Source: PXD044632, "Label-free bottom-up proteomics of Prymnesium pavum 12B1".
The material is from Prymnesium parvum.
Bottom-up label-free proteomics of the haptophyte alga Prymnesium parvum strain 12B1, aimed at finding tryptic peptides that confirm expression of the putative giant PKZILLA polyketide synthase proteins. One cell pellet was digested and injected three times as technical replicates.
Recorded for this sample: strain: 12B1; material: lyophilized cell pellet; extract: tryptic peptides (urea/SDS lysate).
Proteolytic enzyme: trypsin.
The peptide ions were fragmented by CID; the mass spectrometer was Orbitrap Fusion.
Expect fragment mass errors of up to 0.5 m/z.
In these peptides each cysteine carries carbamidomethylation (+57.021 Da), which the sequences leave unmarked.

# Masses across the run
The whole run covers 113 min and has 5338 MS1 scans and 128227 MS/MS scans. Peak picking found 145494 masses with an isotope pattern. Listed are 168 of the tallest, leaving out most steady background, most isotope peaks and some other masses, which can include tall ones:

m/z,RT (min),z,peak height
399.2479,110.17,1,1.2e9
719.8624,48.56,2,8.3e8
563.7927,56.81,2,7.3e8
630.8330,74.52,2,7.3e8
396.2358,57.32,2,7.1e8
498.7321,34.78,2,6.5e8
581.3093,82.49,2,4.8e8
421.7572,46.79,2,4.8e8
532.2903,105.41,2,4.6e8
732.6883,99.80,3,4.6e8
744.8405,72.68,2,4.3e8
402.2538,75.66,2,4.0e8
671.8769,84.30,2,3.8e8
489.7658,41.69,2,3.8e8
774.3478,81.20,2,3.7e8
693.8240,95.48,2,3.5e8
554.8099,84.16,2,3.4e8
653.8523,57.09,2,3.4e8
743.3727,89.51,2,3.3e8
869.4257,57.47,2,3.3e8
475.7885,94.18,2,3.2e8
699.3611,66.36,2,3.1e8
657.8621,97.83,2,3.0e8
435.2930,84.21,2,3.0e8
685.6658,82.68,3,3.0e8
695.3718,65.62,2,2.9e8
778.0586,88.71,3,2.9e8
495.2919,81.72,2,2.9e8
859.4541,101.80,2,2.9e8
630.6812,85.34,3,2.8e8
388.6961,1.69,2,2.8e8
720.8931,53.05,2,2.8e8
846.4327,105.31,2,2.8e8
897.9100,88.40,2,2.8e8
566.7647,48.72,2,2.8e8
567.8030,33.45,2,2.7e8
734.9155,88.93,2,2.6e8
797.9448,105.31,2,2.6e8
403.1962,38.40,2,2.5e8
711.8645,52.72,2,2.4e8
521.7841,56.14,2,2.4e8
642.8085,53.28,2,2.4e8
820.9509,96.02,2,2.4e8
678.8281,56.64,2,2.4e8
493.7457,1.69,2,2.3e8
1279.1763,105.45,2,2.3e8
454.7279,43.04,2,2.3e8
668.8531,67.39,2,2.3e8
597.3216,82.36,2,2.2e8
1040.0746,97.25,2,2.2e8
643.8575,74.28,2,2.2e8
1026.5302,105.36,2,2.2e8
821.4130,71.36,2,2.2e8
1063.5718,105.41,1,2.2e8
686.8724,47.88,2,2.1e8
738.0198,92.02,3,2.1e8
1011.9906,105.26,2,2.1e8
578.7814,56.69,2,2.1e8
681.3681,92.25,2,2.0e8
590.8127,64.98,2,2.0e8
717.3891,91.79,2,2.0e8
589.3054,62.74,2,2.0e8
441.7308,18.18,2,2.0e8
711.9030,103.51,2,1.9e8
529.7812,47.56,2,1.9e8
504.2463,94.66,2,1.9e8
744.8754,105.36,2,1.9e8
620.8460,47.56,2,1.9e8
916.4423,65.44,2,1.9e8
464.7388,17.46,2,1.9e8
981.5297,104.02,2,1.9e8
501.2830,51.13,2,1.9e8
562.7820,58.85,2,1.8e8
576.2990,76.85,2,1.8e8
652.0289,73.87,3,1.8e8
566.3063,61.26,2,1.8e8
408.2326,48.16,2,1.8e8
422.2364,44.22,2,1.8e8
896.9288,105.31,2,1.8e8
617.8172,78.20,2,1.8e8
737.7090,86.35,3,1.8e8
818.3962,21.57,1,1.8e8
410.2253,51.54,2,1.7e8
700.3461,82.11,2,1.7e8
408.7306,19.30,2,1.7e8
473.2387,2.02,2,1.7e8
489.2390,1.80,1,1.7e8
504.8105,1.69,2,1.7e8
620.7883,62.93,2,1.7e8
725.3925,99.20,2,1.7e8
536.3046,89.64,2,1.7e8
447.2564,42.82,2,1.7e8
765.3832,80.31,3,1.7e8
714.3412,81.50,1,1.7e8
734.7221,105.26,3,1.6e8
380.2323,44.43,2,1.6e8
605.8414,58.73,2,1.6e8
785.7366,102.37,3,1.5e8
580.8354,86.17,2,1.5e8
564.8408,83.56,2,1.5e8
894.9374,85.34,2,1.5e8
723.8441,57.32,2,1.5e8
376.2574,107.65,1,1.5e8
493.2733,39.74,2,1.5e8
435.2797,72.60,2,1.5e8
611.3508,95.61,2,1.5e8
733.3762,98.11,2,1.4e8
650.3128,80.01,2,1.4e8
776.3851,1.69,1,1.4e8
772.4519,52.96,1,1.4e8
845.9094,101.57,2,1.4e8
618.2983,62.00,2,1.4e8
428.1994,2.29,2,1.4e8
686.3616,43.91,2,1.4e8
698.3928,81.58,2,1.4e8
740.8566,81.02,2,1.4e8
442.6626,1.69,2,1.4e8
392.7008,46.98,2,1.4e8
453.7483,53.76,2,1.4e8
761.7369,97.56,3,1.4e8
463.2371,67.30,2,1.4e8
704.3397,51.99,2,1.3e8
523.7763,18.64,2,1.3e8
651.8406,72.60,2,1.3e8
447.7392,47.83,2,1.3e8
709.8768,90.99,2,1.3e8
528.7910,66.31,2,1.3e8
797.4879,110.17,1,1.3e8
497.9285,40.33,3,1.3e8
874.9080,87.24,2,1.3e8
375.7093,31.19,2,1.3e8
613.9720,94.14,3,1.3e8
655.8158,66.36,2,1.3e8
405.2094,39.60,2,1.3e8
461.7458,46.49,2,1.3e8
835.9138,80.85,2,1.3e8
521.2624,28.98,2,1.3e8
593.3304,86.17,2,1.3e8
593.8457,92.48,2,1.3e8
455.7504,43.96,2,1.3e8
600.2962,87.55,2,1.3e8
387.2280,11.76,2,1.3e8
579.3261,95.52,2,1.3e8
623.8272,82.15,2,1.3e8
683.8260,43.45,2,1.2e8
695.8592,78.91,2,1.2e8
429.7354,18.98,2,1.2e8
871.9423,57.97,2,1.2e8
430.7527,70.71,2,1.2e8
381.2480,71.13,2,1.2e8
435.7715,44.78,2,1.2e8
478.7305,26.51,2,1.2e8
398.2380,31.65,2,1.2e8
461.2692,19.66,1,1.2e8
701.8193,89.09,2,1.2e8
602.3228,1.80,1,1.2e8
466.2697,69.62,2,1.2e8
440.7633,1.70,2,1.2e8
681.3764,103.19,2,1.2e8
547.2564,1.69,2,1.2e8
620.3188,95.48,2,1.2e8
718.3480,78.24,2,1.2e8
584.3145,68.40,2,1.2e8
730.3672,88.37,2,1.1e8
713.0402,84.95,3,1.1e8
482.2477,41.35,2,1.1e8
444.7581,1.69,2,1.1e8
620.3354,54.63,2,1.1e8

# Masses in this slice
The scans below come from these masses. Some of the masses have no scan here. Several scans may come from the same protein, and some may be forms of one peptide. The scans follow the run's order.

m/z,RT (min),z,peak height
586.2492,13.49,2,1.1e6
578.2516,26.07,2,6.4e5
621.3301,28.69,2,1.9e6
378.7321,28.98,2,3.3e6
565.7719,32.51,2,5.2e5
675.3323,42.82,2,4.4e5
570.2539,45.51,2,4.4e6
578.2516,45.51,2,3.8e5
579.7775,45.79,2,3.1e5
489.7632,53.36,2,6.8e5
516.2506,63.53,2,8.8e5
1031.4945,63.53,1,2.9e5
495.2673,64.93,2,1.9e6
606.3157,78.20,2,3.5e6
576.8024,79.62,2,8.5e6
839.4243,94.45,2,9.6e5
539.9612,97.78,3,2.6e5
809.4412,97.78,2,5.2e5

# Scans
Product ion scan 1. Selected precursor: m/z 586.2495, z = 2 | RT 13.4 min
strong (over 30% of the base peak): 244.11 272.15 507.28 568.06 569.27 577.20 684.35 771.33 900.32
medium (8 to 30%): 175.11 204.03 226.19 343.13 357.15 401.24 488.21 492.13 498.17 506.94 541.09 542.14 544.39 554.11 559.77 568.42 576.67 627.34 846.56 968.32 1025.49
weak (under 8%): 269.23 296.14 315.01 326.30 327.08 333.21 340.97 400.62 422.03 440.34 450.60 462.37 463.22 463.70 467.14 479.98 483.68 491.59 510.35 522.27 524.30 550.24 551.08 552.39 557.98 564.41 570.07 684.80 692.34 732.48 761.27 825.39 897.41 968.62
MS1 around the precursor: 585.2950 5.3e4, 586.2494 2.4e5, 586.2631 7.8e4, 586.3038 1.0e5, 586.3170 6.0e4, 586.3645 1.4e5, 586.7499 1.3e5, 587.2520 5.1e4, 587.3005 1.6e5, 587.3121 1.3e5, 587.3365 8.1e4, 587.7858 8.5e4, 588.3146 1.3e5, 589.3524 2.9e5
Top candidate: SAIESGM(+15.99)M(+15.99)EGK 99%
Protein: FAD-binding FR-type domain-containing protein (AB1Y20_022944, A0AB34JF99)
Ions assigned:
m/z 204.03: y2
m/z 244.11: a3
m/z 272.15: b3
m/z 333.21: y3
m/z 343.13: y6²⁺
m/z 401.24: b4
m/z 488.21: b5
m/z 498.17: y9-H2O²⁺
m/z 507.28: y9²⁺
m/z 577.20: precursor-H2O²⁺
m/z 627.34: y5
m/z 684.35: y6
m/z 692.34: b7
m/z 771.33: y7
m/z 900.32: y8
m/z 968.32: b9
m/z 1025.49: b10

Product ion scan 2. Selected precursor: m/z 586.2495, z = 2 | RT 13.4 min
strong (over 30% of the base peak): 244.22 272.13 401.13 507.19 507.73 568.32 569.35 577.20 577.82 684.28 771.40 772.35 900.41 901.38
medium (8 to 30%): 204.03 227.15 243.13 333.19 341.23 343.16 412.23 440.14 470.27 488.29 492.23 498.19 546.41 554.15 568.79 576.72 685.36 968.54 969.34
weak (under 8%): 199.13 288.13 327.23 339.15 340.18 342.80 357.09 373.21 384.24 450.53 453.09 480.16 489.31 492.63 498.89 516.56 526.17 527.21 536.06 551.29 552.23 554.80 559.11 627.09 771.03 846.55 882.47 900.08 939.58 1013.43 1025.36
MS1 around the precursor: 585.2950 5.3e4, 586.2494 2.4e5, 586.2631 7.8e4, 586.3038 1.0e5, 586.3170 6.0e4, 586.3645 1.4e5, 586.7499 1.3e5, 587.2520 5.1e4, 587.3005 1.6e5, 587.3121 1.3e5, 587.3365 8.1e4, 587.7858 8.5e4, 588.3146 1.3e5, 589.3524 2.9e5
Same precursor as scan 1 and at about the same time. Recurring here: scan 1's b9, b10, y3, y6, y6²⁺, y7, y8 and y9²⁺.
Top candidate: SAIESGM(+15.99)M(+15.99)EGK 99%
Protein: FAD-binding FR-type domain-containing protein (AB1Y20_022944, A0AB34JF99)
Ions assigned:
m/z 244.22: a3
m/z 272.13: b3
m/z 333.19: y3
m/z 342.80: y6²⁺
m/z 373.21: a4
m/z 384.24: b4-NH3
m/z 401.13: b4
m/z 470.27: b5-H2O
m/z 480.16: y4
m/z 488.29: b5
m/z 489.31: b5 M+1
m/z 507.19: y9²⁺
m/z 527.21: b6-H2O
m/z 577.20: precursor-H2O²⁺
m/z 684.28: y6
m/z 685.36: y6 M+1
m/z 771.40: y7
m/z 772.35: y7 M+1
m/z 882.47: y8-H2O
m/z 900.41: y8
m/z 901.38: y8 M+1
m/z 968.54: b9
m/z 1013.43: y9
m/z 1025.36: b10

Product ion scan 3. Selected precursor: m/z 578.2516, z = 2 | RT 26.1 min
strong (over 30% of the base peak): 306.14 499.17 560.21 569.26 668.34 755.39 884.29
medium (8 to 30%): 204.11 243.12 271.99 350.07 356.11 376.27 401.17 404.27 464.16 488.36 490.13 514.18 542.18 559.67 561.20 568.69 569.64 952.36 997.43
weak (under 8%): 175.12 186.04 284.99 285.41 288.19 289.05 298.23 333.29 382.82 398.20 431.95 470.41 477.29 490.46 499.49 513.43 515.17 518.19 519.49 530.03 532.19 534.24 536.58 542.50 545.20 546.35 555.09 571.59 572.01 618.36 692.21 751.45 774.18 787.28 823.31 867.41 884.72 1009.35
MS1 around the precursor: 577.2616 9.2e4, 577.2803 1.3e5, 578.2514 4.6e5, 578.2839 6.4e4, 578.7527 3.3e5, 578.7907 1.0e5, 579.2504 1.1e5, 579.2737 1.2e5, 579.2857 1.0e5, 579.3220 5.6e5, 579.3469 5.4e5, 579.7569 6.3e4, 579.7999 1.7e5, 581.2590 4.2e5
Against scan 1, the neutral mass is about 16.00 Da lighter. Recurring here: scan 1's b4, b5, b7, y2 and y3. Shifted by that mass: scan 1's b9 to 952.36, b10 to 1009.35, y6 to 668.34, y7 to 755.39, y8 to 884.29.
Top candidate: SAIESGM(+15.99)MEGK 98%
Protein: FAD-binding FR-type domain-containing protein (AB1Y20_022944, A0AB34JF99)
Ions assigned:
m/z 186.04: y2-H2O
m/z 204.11: y2
m/z 306.14: y5²⁺
m/z 333.29: y3
m/z 401.17: b4
m/z 464.16: y4
m/z 488.36: b5
m/z 499.17: y9²⁺
m/z 545.20: b6
m/z 569.26: precursor-H2O²⁺
m/z 668.34: y6
m/z 692.21: b7
m/z 755.39: y7
m/z 823.31: b8
m/z 884.29: y8
m/z 952.36: b9
m/z 997.43: y9
m/z 1009.35: b10

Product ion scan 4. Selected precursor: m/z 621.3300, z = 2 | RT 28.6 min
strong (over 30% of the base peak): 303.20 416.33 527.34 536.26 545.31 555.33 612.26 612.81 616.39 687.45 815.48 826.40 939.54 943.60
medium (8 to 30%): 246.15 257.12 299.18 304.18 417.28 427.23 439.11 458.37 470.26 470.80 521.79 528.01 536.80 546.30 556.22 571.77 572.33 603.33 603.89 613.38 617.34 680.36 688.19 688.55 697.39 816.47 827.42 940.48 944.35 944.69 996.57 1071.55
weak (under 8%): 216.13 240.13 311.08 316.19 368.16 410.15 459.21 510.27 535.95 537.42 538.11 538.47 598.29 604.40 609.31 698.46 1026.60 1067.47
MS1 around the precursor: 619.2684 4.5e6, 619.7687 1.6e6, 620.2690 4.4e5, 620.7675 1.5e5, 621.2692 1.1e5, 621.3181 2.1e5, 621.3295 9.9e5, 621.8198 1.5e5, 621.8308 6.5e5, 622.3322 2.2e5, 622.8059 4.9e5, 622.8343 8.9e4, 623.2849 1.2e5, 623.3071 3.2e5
Top candidate: VAQQQAAEIGAR 99%
Protein: Small ribosomal subunit protein mS23 (AB1Y20_010749, A0AB34ISQ5)
Ions assigned:
m/z 246.15: y2
m/z 299.18: b3
m/z 303.20: y3
m/z 410.15: b4-NH3
m/z 416.33: y4
m/z 417.28: y4 M+1
m/z 427.23: b4
m/z 536.26: y10²⁺
m/z 545.31: y5
m/z 546.30: y5 M+1
m/z 555.33: b5
m/z 556.22: b5 M+1
m/z 571.77: y11²⁺
m/z 609.31: b6-NH3
m/z 612.26: precursor-H2O²⁺
m/z 616.39: y6
m/z 617.34: y6 M+1
m/z 680.36: b7-NH3
m/z 687.45: y7
m/z 697.39: b7
m/z 698.46: b7 M+1
m/z 815.48: y8
m/z 816.47: y8 M+1
m/z 826.40: b8
m/z 827.42: b8 M+1
m/z 939.54: b9
m/z 940.48: b9 M+1
m/z 943.60: y9
m/z 996.57: b10
m/z 1067.47: b11
m/z 1071.55: y10

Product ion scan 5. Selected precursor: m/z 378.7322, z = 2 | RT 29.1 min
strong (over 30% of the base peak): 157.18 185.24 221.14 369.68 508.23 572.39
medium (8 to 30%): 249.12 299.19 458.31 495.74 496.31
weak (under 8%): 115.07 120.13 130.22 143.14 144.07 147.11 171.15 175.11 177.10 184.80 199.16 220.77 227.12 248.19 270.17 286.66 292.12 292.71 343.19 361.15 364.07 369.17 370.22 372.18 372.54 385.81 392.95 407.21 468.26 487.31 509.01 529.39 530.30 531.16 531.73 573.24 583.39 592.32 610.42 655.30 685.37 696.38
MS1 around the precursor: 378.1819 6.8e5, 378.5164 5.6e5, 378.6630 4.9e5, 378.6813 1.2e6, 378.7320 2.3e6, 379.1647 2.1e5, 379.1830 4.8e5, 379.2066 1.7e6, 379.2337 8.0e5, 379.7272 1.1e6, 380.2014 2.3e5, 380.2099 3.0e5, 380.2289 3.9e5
Top candidate: ALNPITK 99%
Protein: Uncharacterized protein (AB1Y20_014450, A0AB34IGC9)
Ions assigned:
m/z 147.11: y1
m/z 157.18: a2
m/z 185.24: b2
m/z 248.19: y2
m/z 286.66: y5²⁺
m/z 299.19: b3
m/z 369.68: precursor-H2O²⁺
m/z 458.31: y4
m/z 572.39: y5
m/z 573.24: y5 M+1
m/z 610.42: b6

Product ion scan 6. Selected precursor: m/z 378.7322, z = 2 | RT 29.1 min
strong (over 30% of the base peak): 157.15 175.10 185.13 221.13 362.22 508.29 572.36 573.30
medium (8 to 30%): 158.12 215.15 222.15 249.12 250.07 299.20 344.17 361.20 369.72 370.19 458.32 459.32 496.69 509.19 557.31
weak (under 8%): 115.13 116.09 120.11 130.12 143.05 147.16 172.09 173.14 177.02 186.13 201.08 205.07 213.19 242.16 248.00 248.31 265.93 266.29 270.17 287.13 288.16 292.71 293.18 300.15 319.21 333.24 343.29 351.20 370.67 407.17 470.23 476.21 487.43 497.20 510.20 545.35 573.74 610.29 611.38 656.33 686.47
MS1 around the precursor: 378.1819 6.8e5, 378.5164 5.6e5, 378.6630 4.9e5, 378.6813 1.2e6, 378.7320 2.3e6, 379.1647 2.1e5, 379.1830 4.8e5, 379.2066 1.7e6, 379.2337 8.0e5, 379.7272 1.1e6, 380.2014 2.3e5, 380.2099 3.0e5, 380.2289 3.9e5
The same precursor as scan 5 and at about the same time. Shared peaks include scan 5's b2, b3, b6, y1, y4 and y5.
Top candidate: ALNPITK 99%
Protein: Uncharacterized protein (AB1Y20_014450, A0AB34IGC9)
Ions assigned:
m/z 130.12: y1-NH3
m/z 147.16: y1
m/z 157.15: a2
m/z 185.13: b2
m/z 299.20: b3
m/z 344.17: y3-NH3
m/z 361.20: y3
m/z 369.72: precursor-H2O²⁺
m/z 458.32: y4
m/z 572.36: y5
m/z 573.30: y5 M+1
m/z 610.29: b6

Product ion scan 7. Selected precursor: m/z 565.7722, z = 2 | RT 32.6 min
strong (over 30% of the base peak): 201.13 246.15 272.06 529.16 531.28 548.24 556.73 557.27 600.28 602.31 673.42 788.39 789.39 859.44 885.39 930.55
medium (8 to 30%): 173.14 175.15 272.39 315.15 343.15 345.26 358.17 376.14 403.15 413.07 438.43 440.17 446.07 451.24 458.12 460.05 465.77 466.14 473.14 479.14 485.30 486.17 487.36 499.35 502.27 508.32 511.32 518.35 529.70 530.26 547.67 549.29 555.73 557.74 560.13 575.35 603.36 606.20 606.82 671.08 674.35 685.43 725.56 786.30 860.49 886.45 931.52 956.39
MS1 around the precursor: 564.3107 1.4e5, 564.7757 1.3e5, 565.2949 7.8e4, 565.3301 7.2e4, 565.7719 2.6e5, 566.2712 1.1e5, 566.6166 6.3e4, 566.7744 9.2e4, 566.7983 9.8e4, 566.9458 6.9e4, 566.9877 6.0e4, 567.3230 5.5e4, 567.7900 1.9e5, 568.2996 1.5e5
Top candidate: AEAADAADAVAR 99%
Protein: UTP-monosaccharide-1-phosphate uridylyltransferase (AB1Y20_006632, A0AB34IYM6)
Ions assigned:
m/z 173.14: a2
m/z 175.15: y1
m/z 201.13: b2
m/z 246.15: y2
m/z 272.06: b3
m/z 315.15: a4
m/z 343.15: b4
m/z 345.26: y3
m/z 440.17: b5-H2O
m/z 458.12: b5
m/z 465.77: y10²⁺
m/z 529.16: b6
m/z 531.28: y5
m/z 556.73: precursor-H2O²⁺
m/z 600.28: b7
m/z 602.31: y6
m/z 603.36: y6 M+1
m/z 673.42: y7
m/z 674.35: y7 M+1
m/z 786.30: b9
m/z 788.39: y8
m/z 789.39: y8 M+1
m/z 859.44: y9
m/z 860.49: y9 M+1
m/z 885.39: b10
m/z 886.45: b10 M+1
m/z 930.55: y10
m/z 931.52: y10 M+1
m/z 956.39: b11

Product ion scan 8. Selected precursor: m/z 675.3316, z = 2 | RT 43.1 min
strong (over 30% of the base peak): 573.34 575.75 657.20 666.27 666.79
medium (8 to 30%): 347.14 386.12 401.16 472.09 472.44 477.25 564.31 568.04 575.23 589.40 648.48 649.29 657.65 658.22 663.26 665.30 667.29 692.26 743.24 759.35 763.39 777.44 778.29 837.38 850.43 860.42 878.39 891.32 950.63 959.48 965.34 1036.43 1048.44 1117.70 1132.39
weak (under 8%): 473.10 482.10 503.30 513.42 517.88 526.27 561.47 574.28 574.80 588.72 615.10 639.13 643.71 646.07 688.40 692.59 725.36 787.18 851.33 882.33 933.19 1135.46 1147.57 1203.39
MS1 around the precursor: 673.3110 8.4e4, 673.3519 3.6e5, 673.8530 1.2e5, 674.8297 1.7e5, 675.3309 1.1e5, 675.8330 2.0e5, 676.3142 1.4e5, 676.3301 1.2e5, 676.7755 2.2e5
Top candidate: MTSASEAVTPEVK 75%; alternatively another sequence or form 25%
Protein: Uncharacterized protein (AB1Y20_009745, A0AB34K2W7), if the peptide is right
Ions assigned:
m/z 472.09: y4
m/z 573.34: y5
m/z 574.28: y5 M+1
m/z 666.79: precursor-H2O²⁺
m/z 725.36: y7-H2O
m/z 743.24: y7
m/z 759.35: b8-H2O
m/z 777.44: b8
m/z 860.42: b9-H2O
m/z 878.39: b9
m/z 959.48: y9
m/z 1117.70: y11
m/z 1203.39: b12

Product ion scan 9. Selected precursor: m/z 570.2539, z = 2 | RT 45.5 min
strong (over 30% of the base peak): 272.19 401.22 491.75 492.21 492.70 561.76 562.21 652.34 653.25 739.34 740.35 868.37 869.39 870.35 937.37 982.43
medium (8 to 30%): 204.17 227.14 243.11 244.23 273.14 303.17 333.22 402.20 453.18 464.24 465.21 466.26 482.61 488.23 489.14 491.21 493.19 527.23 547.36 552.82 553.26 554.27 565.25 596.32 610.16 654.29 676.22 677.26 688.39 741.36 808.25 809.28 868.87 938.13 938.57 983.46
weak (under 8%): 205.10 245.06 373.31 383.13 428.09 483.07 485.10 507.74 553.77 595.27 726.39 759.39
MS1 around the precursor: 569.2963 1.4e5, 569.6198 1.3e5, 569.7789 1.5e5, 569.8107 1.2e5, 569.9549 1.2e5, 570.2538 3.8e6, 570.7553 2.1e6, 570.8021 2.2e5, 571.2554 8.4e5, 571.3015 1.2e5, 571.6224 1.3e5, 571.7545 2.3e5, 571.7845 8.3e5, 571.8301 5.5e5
Against scan 3, the neutral mass is about 16.00 Da lighter. The peaks in common include scan 3's b4, b5, y2, y3 and y4. Shifted by that mass, divided by the ion's charge: scan 3's b7 to 676.22, y6 to 652.34, y7 to 739.34, y8 to 868.37, y9²⁺ to 491.21.
Top candidate: SAIESGMMEGK 99%
Protein: FAD-binding FR-type domain-containing protein (AB1Y20_022944, A0AB34JF99)
Ions assigned:
m/z 204.17: y2
m/z 244.23: a3
m/z 272.19: b3
m/z 333.22: y3
m/z 373.31: a4
m/z 383.13: b4-H2O
m/z 401.22: b4
m/z 464.24: y4
m/z 488.23: b5
m/z 491.21: y9²⁺
m/z 527.23: b6-H2O
m/z 595.27: y5
m/z 652.34: y6
m/z 676.22: b7
m/z 739.34: y7
m/z 868.37: y8

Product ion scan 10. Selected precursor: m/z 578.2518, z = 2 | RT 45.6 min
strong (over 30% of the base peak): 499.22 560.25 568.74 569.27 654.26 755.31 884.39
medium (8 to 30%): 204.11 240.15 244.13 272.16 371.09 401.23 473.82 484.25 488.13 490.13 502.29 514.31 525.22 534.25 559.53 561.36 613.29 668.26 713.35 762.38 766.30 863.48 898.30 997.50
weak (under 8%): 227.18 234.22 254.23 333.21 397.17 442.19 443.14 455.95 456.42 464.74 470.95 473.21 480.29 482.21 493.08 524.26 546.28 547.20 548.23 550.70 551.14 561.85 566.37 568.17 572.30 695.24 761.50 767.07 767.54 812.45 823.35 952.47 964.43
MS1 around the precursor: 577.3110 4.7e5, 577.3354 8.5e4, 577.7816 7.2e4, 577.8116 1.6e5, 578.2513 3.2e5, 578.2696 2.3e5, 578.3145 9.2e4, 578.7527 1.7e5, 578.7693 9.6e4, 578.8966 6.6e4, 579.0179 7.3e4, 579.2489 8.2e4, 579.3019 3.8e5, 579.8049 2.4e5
The same precursor as scan 3, but 19 min later. A modification may sit on another residue here, which would move the fragments between the two sites. The peaks in common include scan 3's b9, y2, y3, y6, y7, y8, y9 and y9²⁺.
Top candidate: SAIESGMM(+15.99)EGK 80%; alternatively SAIESGM(+15.99)MEGK 20%
Protein: FAD-binding FR-type domain-containing protein (AB1Y20_022944, A0AB34JF99)
Ions assigned, taking the likeliest candidate:
m/z 204.11: y2
m/z 244.13: a3
m/z 254.23: b3-H2O
m/z 272.16: b3
m/z 333.21: y3
m/z 401.23: b4
m/z 480.29: y4
m/z 488.13: b5
m/z 499.22: y9²⁺
m/z 569.27: precursor-H2O²⁺
m/z 668.26: y6
m/z 755.31: y7
m/z 823.35: b8
m/z 884.39: y8
m/z 952.47: b9
m/z 997.50: y9

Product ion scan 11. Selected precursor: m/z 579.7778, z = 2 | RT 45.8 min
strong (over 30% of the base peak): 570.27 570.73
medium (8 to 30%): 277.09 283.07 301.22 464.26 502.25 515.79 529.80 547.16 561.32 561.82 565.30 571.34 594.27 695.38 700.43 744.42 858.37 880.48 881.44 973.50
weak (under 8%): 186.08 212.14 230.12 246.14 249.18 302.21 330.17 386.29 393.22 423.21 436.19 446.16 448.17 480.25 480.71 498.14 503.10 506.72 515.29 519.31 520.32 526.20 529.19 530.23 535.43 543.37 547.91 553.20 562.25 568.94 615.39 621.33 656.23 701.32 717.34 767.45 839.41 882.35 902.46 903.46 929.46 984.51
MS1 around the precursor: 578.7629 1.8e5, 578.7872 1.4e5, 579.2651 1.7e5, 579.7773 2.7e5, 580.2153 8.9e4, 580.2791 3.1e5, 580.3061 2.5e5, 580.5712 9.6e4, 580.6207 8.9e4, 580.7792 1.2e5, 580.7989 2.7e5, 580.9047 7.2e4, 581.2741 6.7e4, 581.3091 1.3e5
Top candidate: GATAYTNSFAR 99%
Protein: Methyltransferase domain-containing protein (AB1Y20_006006, A0AB34J3Q7)
Ions assigned:
m/z 212.14: b3-H2O
m/z 230.12: b3
m/z 246.14: y2
m/z 283.07: b4-H2O
m/z 301.22: b4
m/z 393.22: y3
m/z 446.16: b5-H2O
m/z 464.26: b5
m/z 480.25: y4
m/z 515.79: y9²⁺
m/z 565.30: b6
m/z 570.73: precursor-H2O²⁺
m/z 594.27: y5
m/z 695.38: y6
m/z 858.37: y7
m/z 929.46: y8
m/z 984.51: b10

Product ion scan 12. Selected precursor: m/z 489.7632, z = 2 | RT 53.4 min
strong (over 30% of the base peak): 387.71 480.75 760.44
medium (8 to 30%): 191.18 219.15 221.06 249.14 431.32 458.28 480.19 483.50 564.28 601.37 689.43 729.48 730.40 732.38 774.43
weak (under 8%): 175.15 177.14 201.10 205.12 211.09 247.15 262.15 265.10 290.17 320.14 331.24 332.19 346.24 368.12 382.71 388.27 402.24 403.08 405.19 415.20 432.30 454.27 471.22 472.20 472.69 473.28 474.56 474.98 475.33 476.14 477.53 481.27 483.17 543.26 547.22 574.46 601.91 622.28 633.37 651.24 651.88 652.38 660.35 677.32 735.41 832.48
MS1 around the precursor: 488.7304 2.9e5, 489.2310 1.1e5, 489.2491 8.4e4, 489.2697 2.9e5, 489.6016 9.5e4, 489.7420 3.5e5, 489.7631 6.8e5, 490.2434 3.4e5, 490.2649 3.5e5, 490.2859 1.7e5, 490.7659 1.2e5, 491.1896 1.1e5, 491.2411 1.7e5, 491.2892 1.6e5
Top candidate: AFADTAAALK 99%
Protein: PPM-type phosphatase domain-containing protein (AB1Y20_008488, A0AB34ISL5)
Ions assigned:
m/z 191.18: a2
m/z 201.10: b2-H2O
m/z 219.15: b2
m/z 262.15: a3
m/z 290.17: b3
m/z 331.24: y3
m/z 402.24: y4
m/z 405.19: b4
m/z 480.75: precursor-H2O²⁺
m/z 574.46: y6
m/z 689.43: y7
m/z 760.44: y8
m/z 832.48: b9

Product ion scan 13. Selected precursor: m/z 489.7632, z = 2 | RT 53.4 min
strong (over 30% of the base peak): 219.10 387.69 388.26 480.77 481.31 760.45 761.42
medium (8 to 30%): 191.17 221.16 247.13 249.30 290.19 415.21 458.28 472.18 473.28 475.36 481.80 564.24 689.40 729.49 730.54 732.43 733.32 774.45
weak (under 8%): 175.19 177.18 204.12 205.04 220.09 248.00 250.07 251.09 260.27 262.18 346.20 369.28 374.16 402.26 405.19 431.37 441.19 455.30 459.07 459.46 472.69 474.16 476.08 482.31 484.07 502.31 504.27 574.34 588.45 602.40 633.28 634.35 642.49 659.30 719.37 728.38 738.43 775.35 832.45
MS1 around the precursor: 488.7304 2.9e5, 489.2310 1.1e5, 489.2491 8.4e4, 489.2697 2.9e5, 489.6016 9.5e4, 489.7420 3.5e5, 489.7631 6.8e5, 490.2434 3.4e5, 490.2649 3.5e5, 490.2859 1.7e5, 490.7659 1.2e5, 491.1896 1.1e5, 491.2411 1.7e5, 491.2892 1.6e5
Same precursor as scan 12 and at about the same time. The peaks in common include scan 12's b2, b3, b4, b9, y4, y6, y7 and y8.
Top candidate: AFADTAAALK 99%
Protein: PPM-type phosphatase domain-containing protein (AB1Y20_008488, A0AB34ISL5)
Ions assigned:
m/z 191.17: a2
m/z 219.10: b2
m/z 260.27: y2
m/z 262.18: a3
m/z 290.19: b3
m/z 402.26: y4
m/z 405.19: b4
m/z 455.30: y5-H2O
m/z 473.28: y5
m/z 474.16: y5 M+1
m/z 480.77: precursor-H2O²⁺
m/z 574.34: y6
m/z 689.40: y7
m/z 719.37: b8
m/z 760.45: y8
m/z 761.42: y8 M+1
m/z 832.45: b9

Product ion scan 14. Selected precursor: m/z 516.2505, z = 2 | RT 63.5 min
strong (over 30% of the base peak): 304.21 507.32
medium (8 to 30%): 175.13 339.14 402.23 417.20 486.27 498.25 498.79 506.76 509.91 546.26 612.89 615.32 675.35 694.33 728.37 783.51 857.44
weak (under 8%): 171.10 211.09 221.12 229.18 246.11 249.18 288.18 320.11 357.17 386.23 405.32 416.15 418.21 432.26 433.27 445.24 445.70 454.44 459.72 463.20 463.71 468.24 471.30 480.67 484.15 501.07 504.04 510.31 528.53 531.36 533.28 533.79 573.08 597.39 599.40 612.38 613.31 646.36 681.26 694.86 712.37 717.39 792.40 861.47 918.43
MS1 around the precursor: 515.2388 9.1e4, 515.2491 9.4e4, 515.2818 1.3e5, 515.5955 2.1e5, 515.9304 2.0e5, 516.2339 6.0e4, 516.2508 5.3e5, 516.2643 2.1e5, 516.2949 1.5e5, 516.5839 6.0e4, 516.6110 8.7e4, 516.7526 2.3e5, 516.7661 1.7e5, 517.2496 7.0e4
Top candidate: IDELQEER 95%
Protein: Uncharacterized protein (AB1Y20_015550, A0AB34JX36)
Ions assigned:
m/z 175.13: y1
m/z 211.09: b2-H2O
m/z 229.18: b2
m/z 304.21: y2
m/z 402.23: y6²⁺
m/z 416.15: y3-NH3
m/z 433.27: y3
m/z 471.30: b4
m/z 507.32: precursor-H2O²⁺
m/z 599.40: b5
m/z 728.37: b6
m/z 857.44: b7
m/z 918.43: y7

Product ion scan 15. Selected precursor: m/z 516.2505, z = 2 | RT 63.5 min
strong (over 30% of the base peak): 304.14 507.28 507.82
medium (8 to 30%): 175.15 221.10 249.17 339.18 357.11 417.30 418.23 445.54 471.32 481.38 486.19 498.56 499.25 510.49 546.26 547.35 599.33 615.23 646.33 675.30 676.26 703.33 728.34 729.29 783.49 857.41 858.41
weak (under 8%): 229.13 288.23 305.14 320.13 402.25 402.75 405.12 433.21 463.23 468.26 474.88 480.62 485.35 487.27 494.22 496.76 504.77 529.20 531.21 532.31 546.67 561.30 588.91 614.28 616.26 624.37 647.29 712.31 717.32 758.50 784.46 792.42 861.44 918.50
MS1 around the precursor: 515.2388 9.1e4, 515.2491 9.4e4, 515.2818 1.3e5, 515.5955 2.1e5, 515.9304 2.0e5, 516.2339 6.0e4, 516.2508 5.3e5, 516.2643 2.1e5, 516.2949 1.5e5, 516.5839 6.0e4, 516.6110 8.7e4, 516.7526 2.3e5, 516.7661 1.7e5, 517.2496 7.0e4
Same precursor as scan 14 and at about the same time. Recurring here: scan 14's b5, b6, b7, y1, y2, y3, y6²⁺ and y7.
Top candidate: IDELQEER 98%
Protein: Uncharacterized protein (AB1Y20_015550, A0AB34JX36)
Ions assigned:
m/z 175.15: y1
m/z 229.13: b2
m/z 304.14: y2
m/z 402.25: y6²⁺
m/z 433.21: y3
m/z 471.32: b4
m/z 507.28: precursor-H2O²⁺
m/z 561.30: y4
m/z 599.33: b5
m/z 728.34: b6
m/z 729.29: b6 M+1
m/z 857.41: b7
m/z 858.41: b7 M+1
m/z 918.50: y7

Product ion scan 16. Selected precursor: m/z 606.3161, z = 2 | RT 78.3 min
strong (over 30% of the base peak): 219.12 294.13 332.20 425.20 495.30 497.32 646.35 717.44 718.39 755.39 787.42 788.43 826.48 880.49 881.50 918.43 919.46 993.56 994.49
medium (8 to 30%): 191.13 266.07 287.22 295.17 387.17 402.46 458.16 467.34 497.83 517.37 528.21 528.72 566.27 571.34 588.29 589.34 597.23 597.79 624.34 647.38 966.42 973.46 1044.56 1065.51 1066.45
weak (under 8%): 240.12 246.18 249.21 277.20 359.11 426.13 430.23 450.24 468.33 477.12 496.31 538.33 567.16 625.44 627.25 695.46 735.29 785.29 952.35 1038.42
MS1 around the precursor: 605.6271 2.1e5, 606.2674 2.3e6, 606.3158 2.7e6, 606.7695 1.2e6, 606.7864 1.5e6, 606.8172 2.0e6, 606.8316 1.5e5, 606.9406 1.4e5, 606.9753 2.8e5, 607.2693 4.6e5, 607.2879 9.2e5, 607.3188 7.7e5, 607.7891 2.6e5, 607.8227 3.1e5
Top candidate: FALYAEDGVVK 99%
Protein: Uncharacterized protein (AB1Y20_014450, A0AB34IGC9)
Ions assigned:
m/z 191.13: a2
m/z 219.12: b2
m/z 246.18: y2
m/z 332.20: b3
m/z 359.11: y7²⁺
m/z 402.46: y4
m/z 467.34: a4
m/z 477.12: b4-H2O
m/z 495.30: b4
m/z 496.31: b4 M+1
m/z 497.32: y9²⁺
m/z 517.37: y5
m/z 538.33: a5
m/z 566.27: b5
m/z 567.16: b5 M+1
m/z 597.23: precursor-H2O²⁺
m/z 646.35: y6
m/z 647.38: y6 M+1
m/z 695.46: b6
m/z 717.44: y7
m/z 718.39: y7 M+1
m/z 880.49: y8
m/z 881.50: y8 M+1
m/z 966.42: b9
m/z 993.56: y9
m/z 994.49: y9 M+1
m/z 1065.51: b10

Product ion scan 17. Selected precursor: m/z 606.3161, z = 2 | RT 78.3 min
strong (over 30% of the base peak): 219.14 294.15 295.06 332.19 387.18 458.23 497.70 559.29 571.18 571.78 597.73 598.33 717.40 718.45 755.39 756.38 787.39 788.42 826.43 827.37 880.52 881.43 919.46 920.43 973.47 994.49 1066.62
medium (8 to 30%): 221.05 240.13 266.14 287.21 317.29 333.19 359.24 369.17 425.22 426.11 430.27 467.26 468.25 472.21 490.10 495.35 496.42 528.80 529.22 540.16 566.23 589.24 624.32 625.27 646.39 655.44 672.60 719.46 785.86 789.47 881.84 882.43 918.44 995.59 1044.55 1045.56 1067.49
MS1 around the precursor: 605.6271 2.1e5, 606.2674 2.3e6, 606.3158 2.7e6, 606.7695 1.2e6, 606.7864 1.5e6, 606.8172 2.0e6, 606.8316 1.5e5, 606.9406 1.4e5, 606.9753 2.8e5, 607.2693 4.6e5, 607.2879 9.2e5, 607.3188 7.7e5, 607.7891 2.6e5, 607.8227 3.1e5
Same precursor as scan 16 and at about the same time. Recurring here: scan 16's b2, b3, b4, b5, y6, y7, y7²⁺ and y8.
Top candidate: FALYAEDGVVK 90%
Protein: Uncharacterized protein (AB1Y20_014450, A0AB34IGC9)
Ions assigned:
m/z 219.14: b2
m/z 332.19: b3
m/z 359.24: y7²⁺
m/z 467.26: a4
m/z 495.35: b4
m/z 566.23: b5
m/z 597.73: precursor-H2O²⁺
m/z 646.39: y6
m/z 717.40: y7
m/z 880.52: y8

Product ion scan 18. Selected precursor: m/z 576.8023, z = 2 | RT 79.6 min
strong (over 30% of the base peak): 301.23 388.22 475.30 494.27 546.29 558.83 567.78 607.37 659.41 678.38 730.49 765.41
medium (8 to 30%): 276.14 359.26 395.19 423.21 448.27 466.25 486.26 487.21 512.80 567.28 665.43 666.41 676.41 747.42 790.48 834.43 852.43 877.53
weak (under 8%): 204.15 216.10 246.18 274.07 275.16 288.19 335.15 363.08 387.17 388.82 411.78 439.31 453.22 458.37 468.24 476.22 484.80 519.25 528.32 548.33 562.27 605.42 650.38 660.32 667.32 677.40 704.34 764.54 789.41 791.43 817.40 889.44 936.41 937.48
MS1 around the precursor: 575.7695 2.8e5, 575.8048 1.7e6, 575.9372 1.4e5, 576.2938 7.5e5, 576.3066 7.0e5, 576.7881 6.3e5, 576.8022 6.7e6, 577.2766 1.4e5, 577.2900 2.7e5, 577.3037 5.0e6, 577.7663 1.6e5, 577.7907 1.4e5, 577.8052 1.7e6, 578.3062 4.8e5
Top candidate: AGFFAIASSPGK 99%
Protein: FAD-binding FR-type domain-containing protein (AB1Y20_022944, A0AB34JF99)
Ions assigned:
m/z 204.15: y2
m/z 276.14: b3
m/z 301.23: y3
m/z 388.22: y4
m/z 395.19: a4
m/z 423.21: b4
m/z 439.31: y9²⁺
m/z 466.25: a5
m/z 475.30: y5
m/z 494.27: b5
m/z 512.80: y10²⁺
m/z 528.32: y6-H2O
m/z 546.29: y6
m/z 567.78: precursor-H2O²⁺
m/z 607.37: b6
m/z 650.38: a7
m/z 659.41: y7
m/z 678.38: b7
m/z 730.49: y8
m/z 747.42: b8-H2O
m/z 765.41: b8
m/z 834.43: b9-H2O
m/z 852.43: b9
m/z 877.53: y9

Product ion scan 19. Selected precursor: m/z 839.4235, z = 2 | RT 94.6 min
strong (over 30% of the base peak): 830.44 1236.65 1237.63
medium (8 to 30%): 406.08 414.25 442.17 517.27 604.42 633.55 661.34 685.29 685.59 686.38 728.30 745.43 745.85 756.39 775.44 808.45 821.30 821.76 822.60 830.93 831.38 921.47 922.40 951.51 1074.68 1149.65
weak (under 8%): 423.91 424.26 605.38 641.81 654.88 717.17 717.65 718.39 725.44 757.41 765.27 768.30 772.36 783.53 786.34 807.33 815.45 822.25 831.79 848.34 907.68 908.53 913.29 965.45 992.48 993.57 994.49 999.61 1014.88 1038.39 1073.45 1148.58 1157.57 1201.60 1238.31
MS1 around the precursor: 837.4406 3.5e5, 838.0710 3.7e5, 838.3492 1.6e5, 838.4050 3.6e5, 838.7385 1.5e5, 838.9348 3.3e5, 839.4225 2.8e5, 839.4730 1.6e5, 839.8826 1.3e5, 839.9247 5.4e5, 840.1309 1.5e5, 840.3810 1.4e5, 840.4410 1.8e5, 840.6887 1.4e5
Top candidate: STGPVPTMVFSAGLEGK 90%
Protein: Sugar phosphate transporter domain-containing protein (AB1Y20_009354, A0AB34K3Y0)
Ions assigned:
m/z 414.25: a5
m/z 424.26: b5-H2O
m/z 442.17: b5
m/z 661.34: y7
m/z 745.43: y15²⁺
m/z 808.45: y8
m/z 830.44: precursor-H2O²⁺
m/z 907.68: y9
m/z 999.61: b10-H2O
m/z 1038.39: y10
m/z 1157.57: b12-H2O
m/z 1236.65: y12
m/z 1237.63: y12 M+1

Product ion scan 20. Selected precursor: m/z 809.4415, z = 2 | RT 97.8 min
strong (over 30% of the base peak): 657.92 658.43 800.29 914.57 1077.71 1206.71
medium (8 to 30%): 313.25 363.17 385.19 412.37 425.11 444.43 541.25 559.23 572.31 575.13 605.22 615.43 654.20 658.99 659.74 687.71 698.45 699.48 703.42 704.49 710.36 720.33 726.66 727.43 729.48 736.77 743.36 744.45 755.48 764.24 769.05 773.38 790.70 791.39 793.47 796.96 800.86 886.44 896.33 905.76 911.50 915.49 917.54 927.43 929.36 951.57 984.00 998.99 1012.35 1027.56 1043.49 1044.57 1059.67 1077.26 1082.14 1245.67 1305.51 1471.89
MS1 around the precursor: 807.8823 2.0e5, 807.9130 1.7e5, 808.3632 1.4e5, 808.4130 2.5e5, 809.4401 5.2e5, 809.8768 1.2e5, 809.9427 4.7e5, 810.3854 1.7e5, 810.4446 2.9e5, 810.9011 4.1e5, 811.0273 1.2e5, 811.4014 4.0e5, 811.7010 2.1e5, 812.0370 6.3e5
Top candidate: VVNVEYNQLDALIK 99%
Protein: UTP-monosaccharide-1-phosphate uridylyltransferase (AB1Y20_006632, A0AB34IYM6)
Ions assigned:
m/z 313.25: b3
m/z 412.37: b4
m/z 444.43: y4
m/z 541.25: b5
m/z 559.23: y5
m/z 914.57: y8
m/z 915.49: y8 M+1
m/z 1059.67: b9
m/z 1077.71: y9
m/z 1206.71: y10
m/z 1245.67: b11
m/z 1471.89: b13

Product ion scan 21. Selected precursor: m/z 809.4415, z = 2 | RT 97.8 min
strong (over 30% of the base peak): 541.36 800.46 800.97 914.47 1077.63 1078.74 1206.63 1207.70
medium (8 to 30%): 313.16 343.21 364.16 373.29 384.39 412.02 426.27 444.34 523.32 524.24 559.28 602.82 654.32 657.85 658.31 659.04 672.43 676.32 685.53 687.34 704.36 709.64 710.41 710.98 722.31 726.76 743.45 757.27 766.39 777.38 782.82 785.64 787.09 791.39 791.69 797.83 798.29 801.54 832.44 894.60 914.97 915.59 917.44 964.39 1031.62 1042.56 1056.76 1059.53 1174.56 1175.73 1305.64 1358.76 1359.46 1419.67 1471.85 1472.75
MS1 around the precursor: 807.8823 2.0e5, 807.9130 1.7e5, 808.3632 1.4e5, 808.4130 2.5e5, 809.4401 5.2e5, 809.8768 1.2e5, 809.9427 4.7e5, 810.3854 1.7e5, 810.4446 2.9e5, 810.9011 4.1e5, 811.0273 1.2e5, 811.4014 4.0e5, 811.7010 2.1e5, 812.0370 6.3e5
Same precursor as scan 20 and at about the same time. Recurring here: scan 20's b5, b9, b13, y4, y5, y8, y9 and y10.
Top candidate: VVNVEYNQLDALIK 99%
Protein: UTP-monosaccharide-1-phosphate uridylyltransferase (AB1Y20_006632, A0AB34IYM6)
Ions assigned:
m/z 313.16: b3
m/z 373.29: y3
m/z 426.27: y4-H2O
m/z 444.34: y4
m/z 523.32: b5-H2O
m/z 524.24: b5-NH3
m/z 541.36: b5
m/z 559.28: y5
m/z 672.43: y6
m/z 676.32: a6
m/z 687.34: b6-NH3
m/z 704.36: b6
m/z 710.41: y12²⁺
m/z 914.47: y8
m/z 1042.56: b9-NH3
m/z 1059.53: b9
m/z 1077.63: y9
m/z 1078.74: y9 M+1
m/z 1174.56: b10
m/z 1175.73: b10 M+1
m/z 1206.63: y10
m/z 1207.70: y10 M+1
m/z 1305.64: y11
m/z 1358.76: b12
m/z 1419.67: y12
m/z 1471.85: b13
m/z 1472.75: b13 M+1

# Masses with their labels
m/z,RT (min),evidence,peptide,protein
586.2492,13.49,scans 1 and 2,SAIESGM(+15.99)M(+15.99)EGK,FAD-binding FR-type domain-containing protein (A0AB34JF99)
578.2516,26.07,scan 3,SAIESGM(+15.99)MEGK,FAD-binding FR-type domain-containing protein (A0AB34JF99)
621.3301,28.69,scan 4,VAQQQAAEIGAR,Small ribosomal subunit protein mS23 (A0AB34ISQ5)
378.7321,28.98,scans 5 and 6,ALNPITK,Uncharacterized protein (A0AB34IGC9)
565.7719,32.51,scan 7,AEAADAADAVAR,UTP-monosaccharide-1-phosphate uridylyltransferase (A0AB34IYM6)
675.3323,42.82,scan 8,MTSASEAVTPEVK (uncertain),"Uncharacterized protein (A0AB34K2W7), if the peptide is right"
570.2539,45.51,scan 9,SAIESGMMEGK,FAD-binding FR-type domain-containing protein (A0AB34JF99)
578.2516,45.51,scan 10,SAIESGMM(+15.99)EGK (site uncertain),FAD-binding FR-type domain-containing protein (A0AB34JF99)
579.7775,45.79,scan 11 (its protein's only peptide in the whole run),GATAYTNSFAR,Methyltransferase domain-containing protein (A0AB34J3Q7) (rests on one peptide)
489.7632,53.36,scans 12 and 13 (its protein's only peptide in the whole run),AFADTAAALK,PPM-type phosphatase domain-containing protein (A0AB34ISL5) (rests on one peptide)
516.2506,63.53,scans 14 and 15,IDELQEER,Uncharacterized protein (A0AB34JX36)
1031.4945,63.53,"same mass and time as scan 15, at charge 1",IDELQEER,Uncharacterized protein (A0AB34JX36)
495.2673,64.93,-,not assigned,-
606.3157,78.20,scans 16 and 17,FALYAEDGVVK,Uncharacterized protein (A0AB34IGC9)
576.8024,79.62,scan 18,AGFFAIASSPGK,FAD-binding FR-type domain-containing protein (A0AB34JF99)
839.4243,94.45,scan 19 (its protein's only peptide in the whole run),STGPVPTMVFSAGLEGK,Sugar phosphate transporter domain-containing protein (A0AB34K3Y0) (rests on one peptide)
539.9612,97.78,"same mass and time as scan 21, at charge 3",VVNVEYNQLDALIK,UTP-monosaccharide-1-phosphate uridylyltransferase (A0AB34IYM6)
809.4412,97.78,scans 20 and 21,VVNVEYNQLDALIK,UTP-monosaccharide-1-phosphate uridylyltransferase (A0AB34IYM6)

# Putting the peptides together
- Scans 1, 2, 3, 9, 10 and 18: 2 peptides of FAD-binding FR-type domain-containing protein (AB1Y20_022944, A0AB34JF99). These scans cover residues 92-103 and 172-182 of its 276 residues.
- Scans 5, 6, 16 and 17: 2 peptides of Uncharacterized protein (AB1Y20_014450, A0AB34IGC9). These scans cover residues 51-61 and 92-98 of its 101 residues.
- Scans 7, 20 and 21: 2 peptides of UTP-monosaccharide-1-phosphate uridylyltransferase (AB1Y20_006632, A0AB34IYM6). These scans cover residues 50-61 and 364-377 of its 655 residues.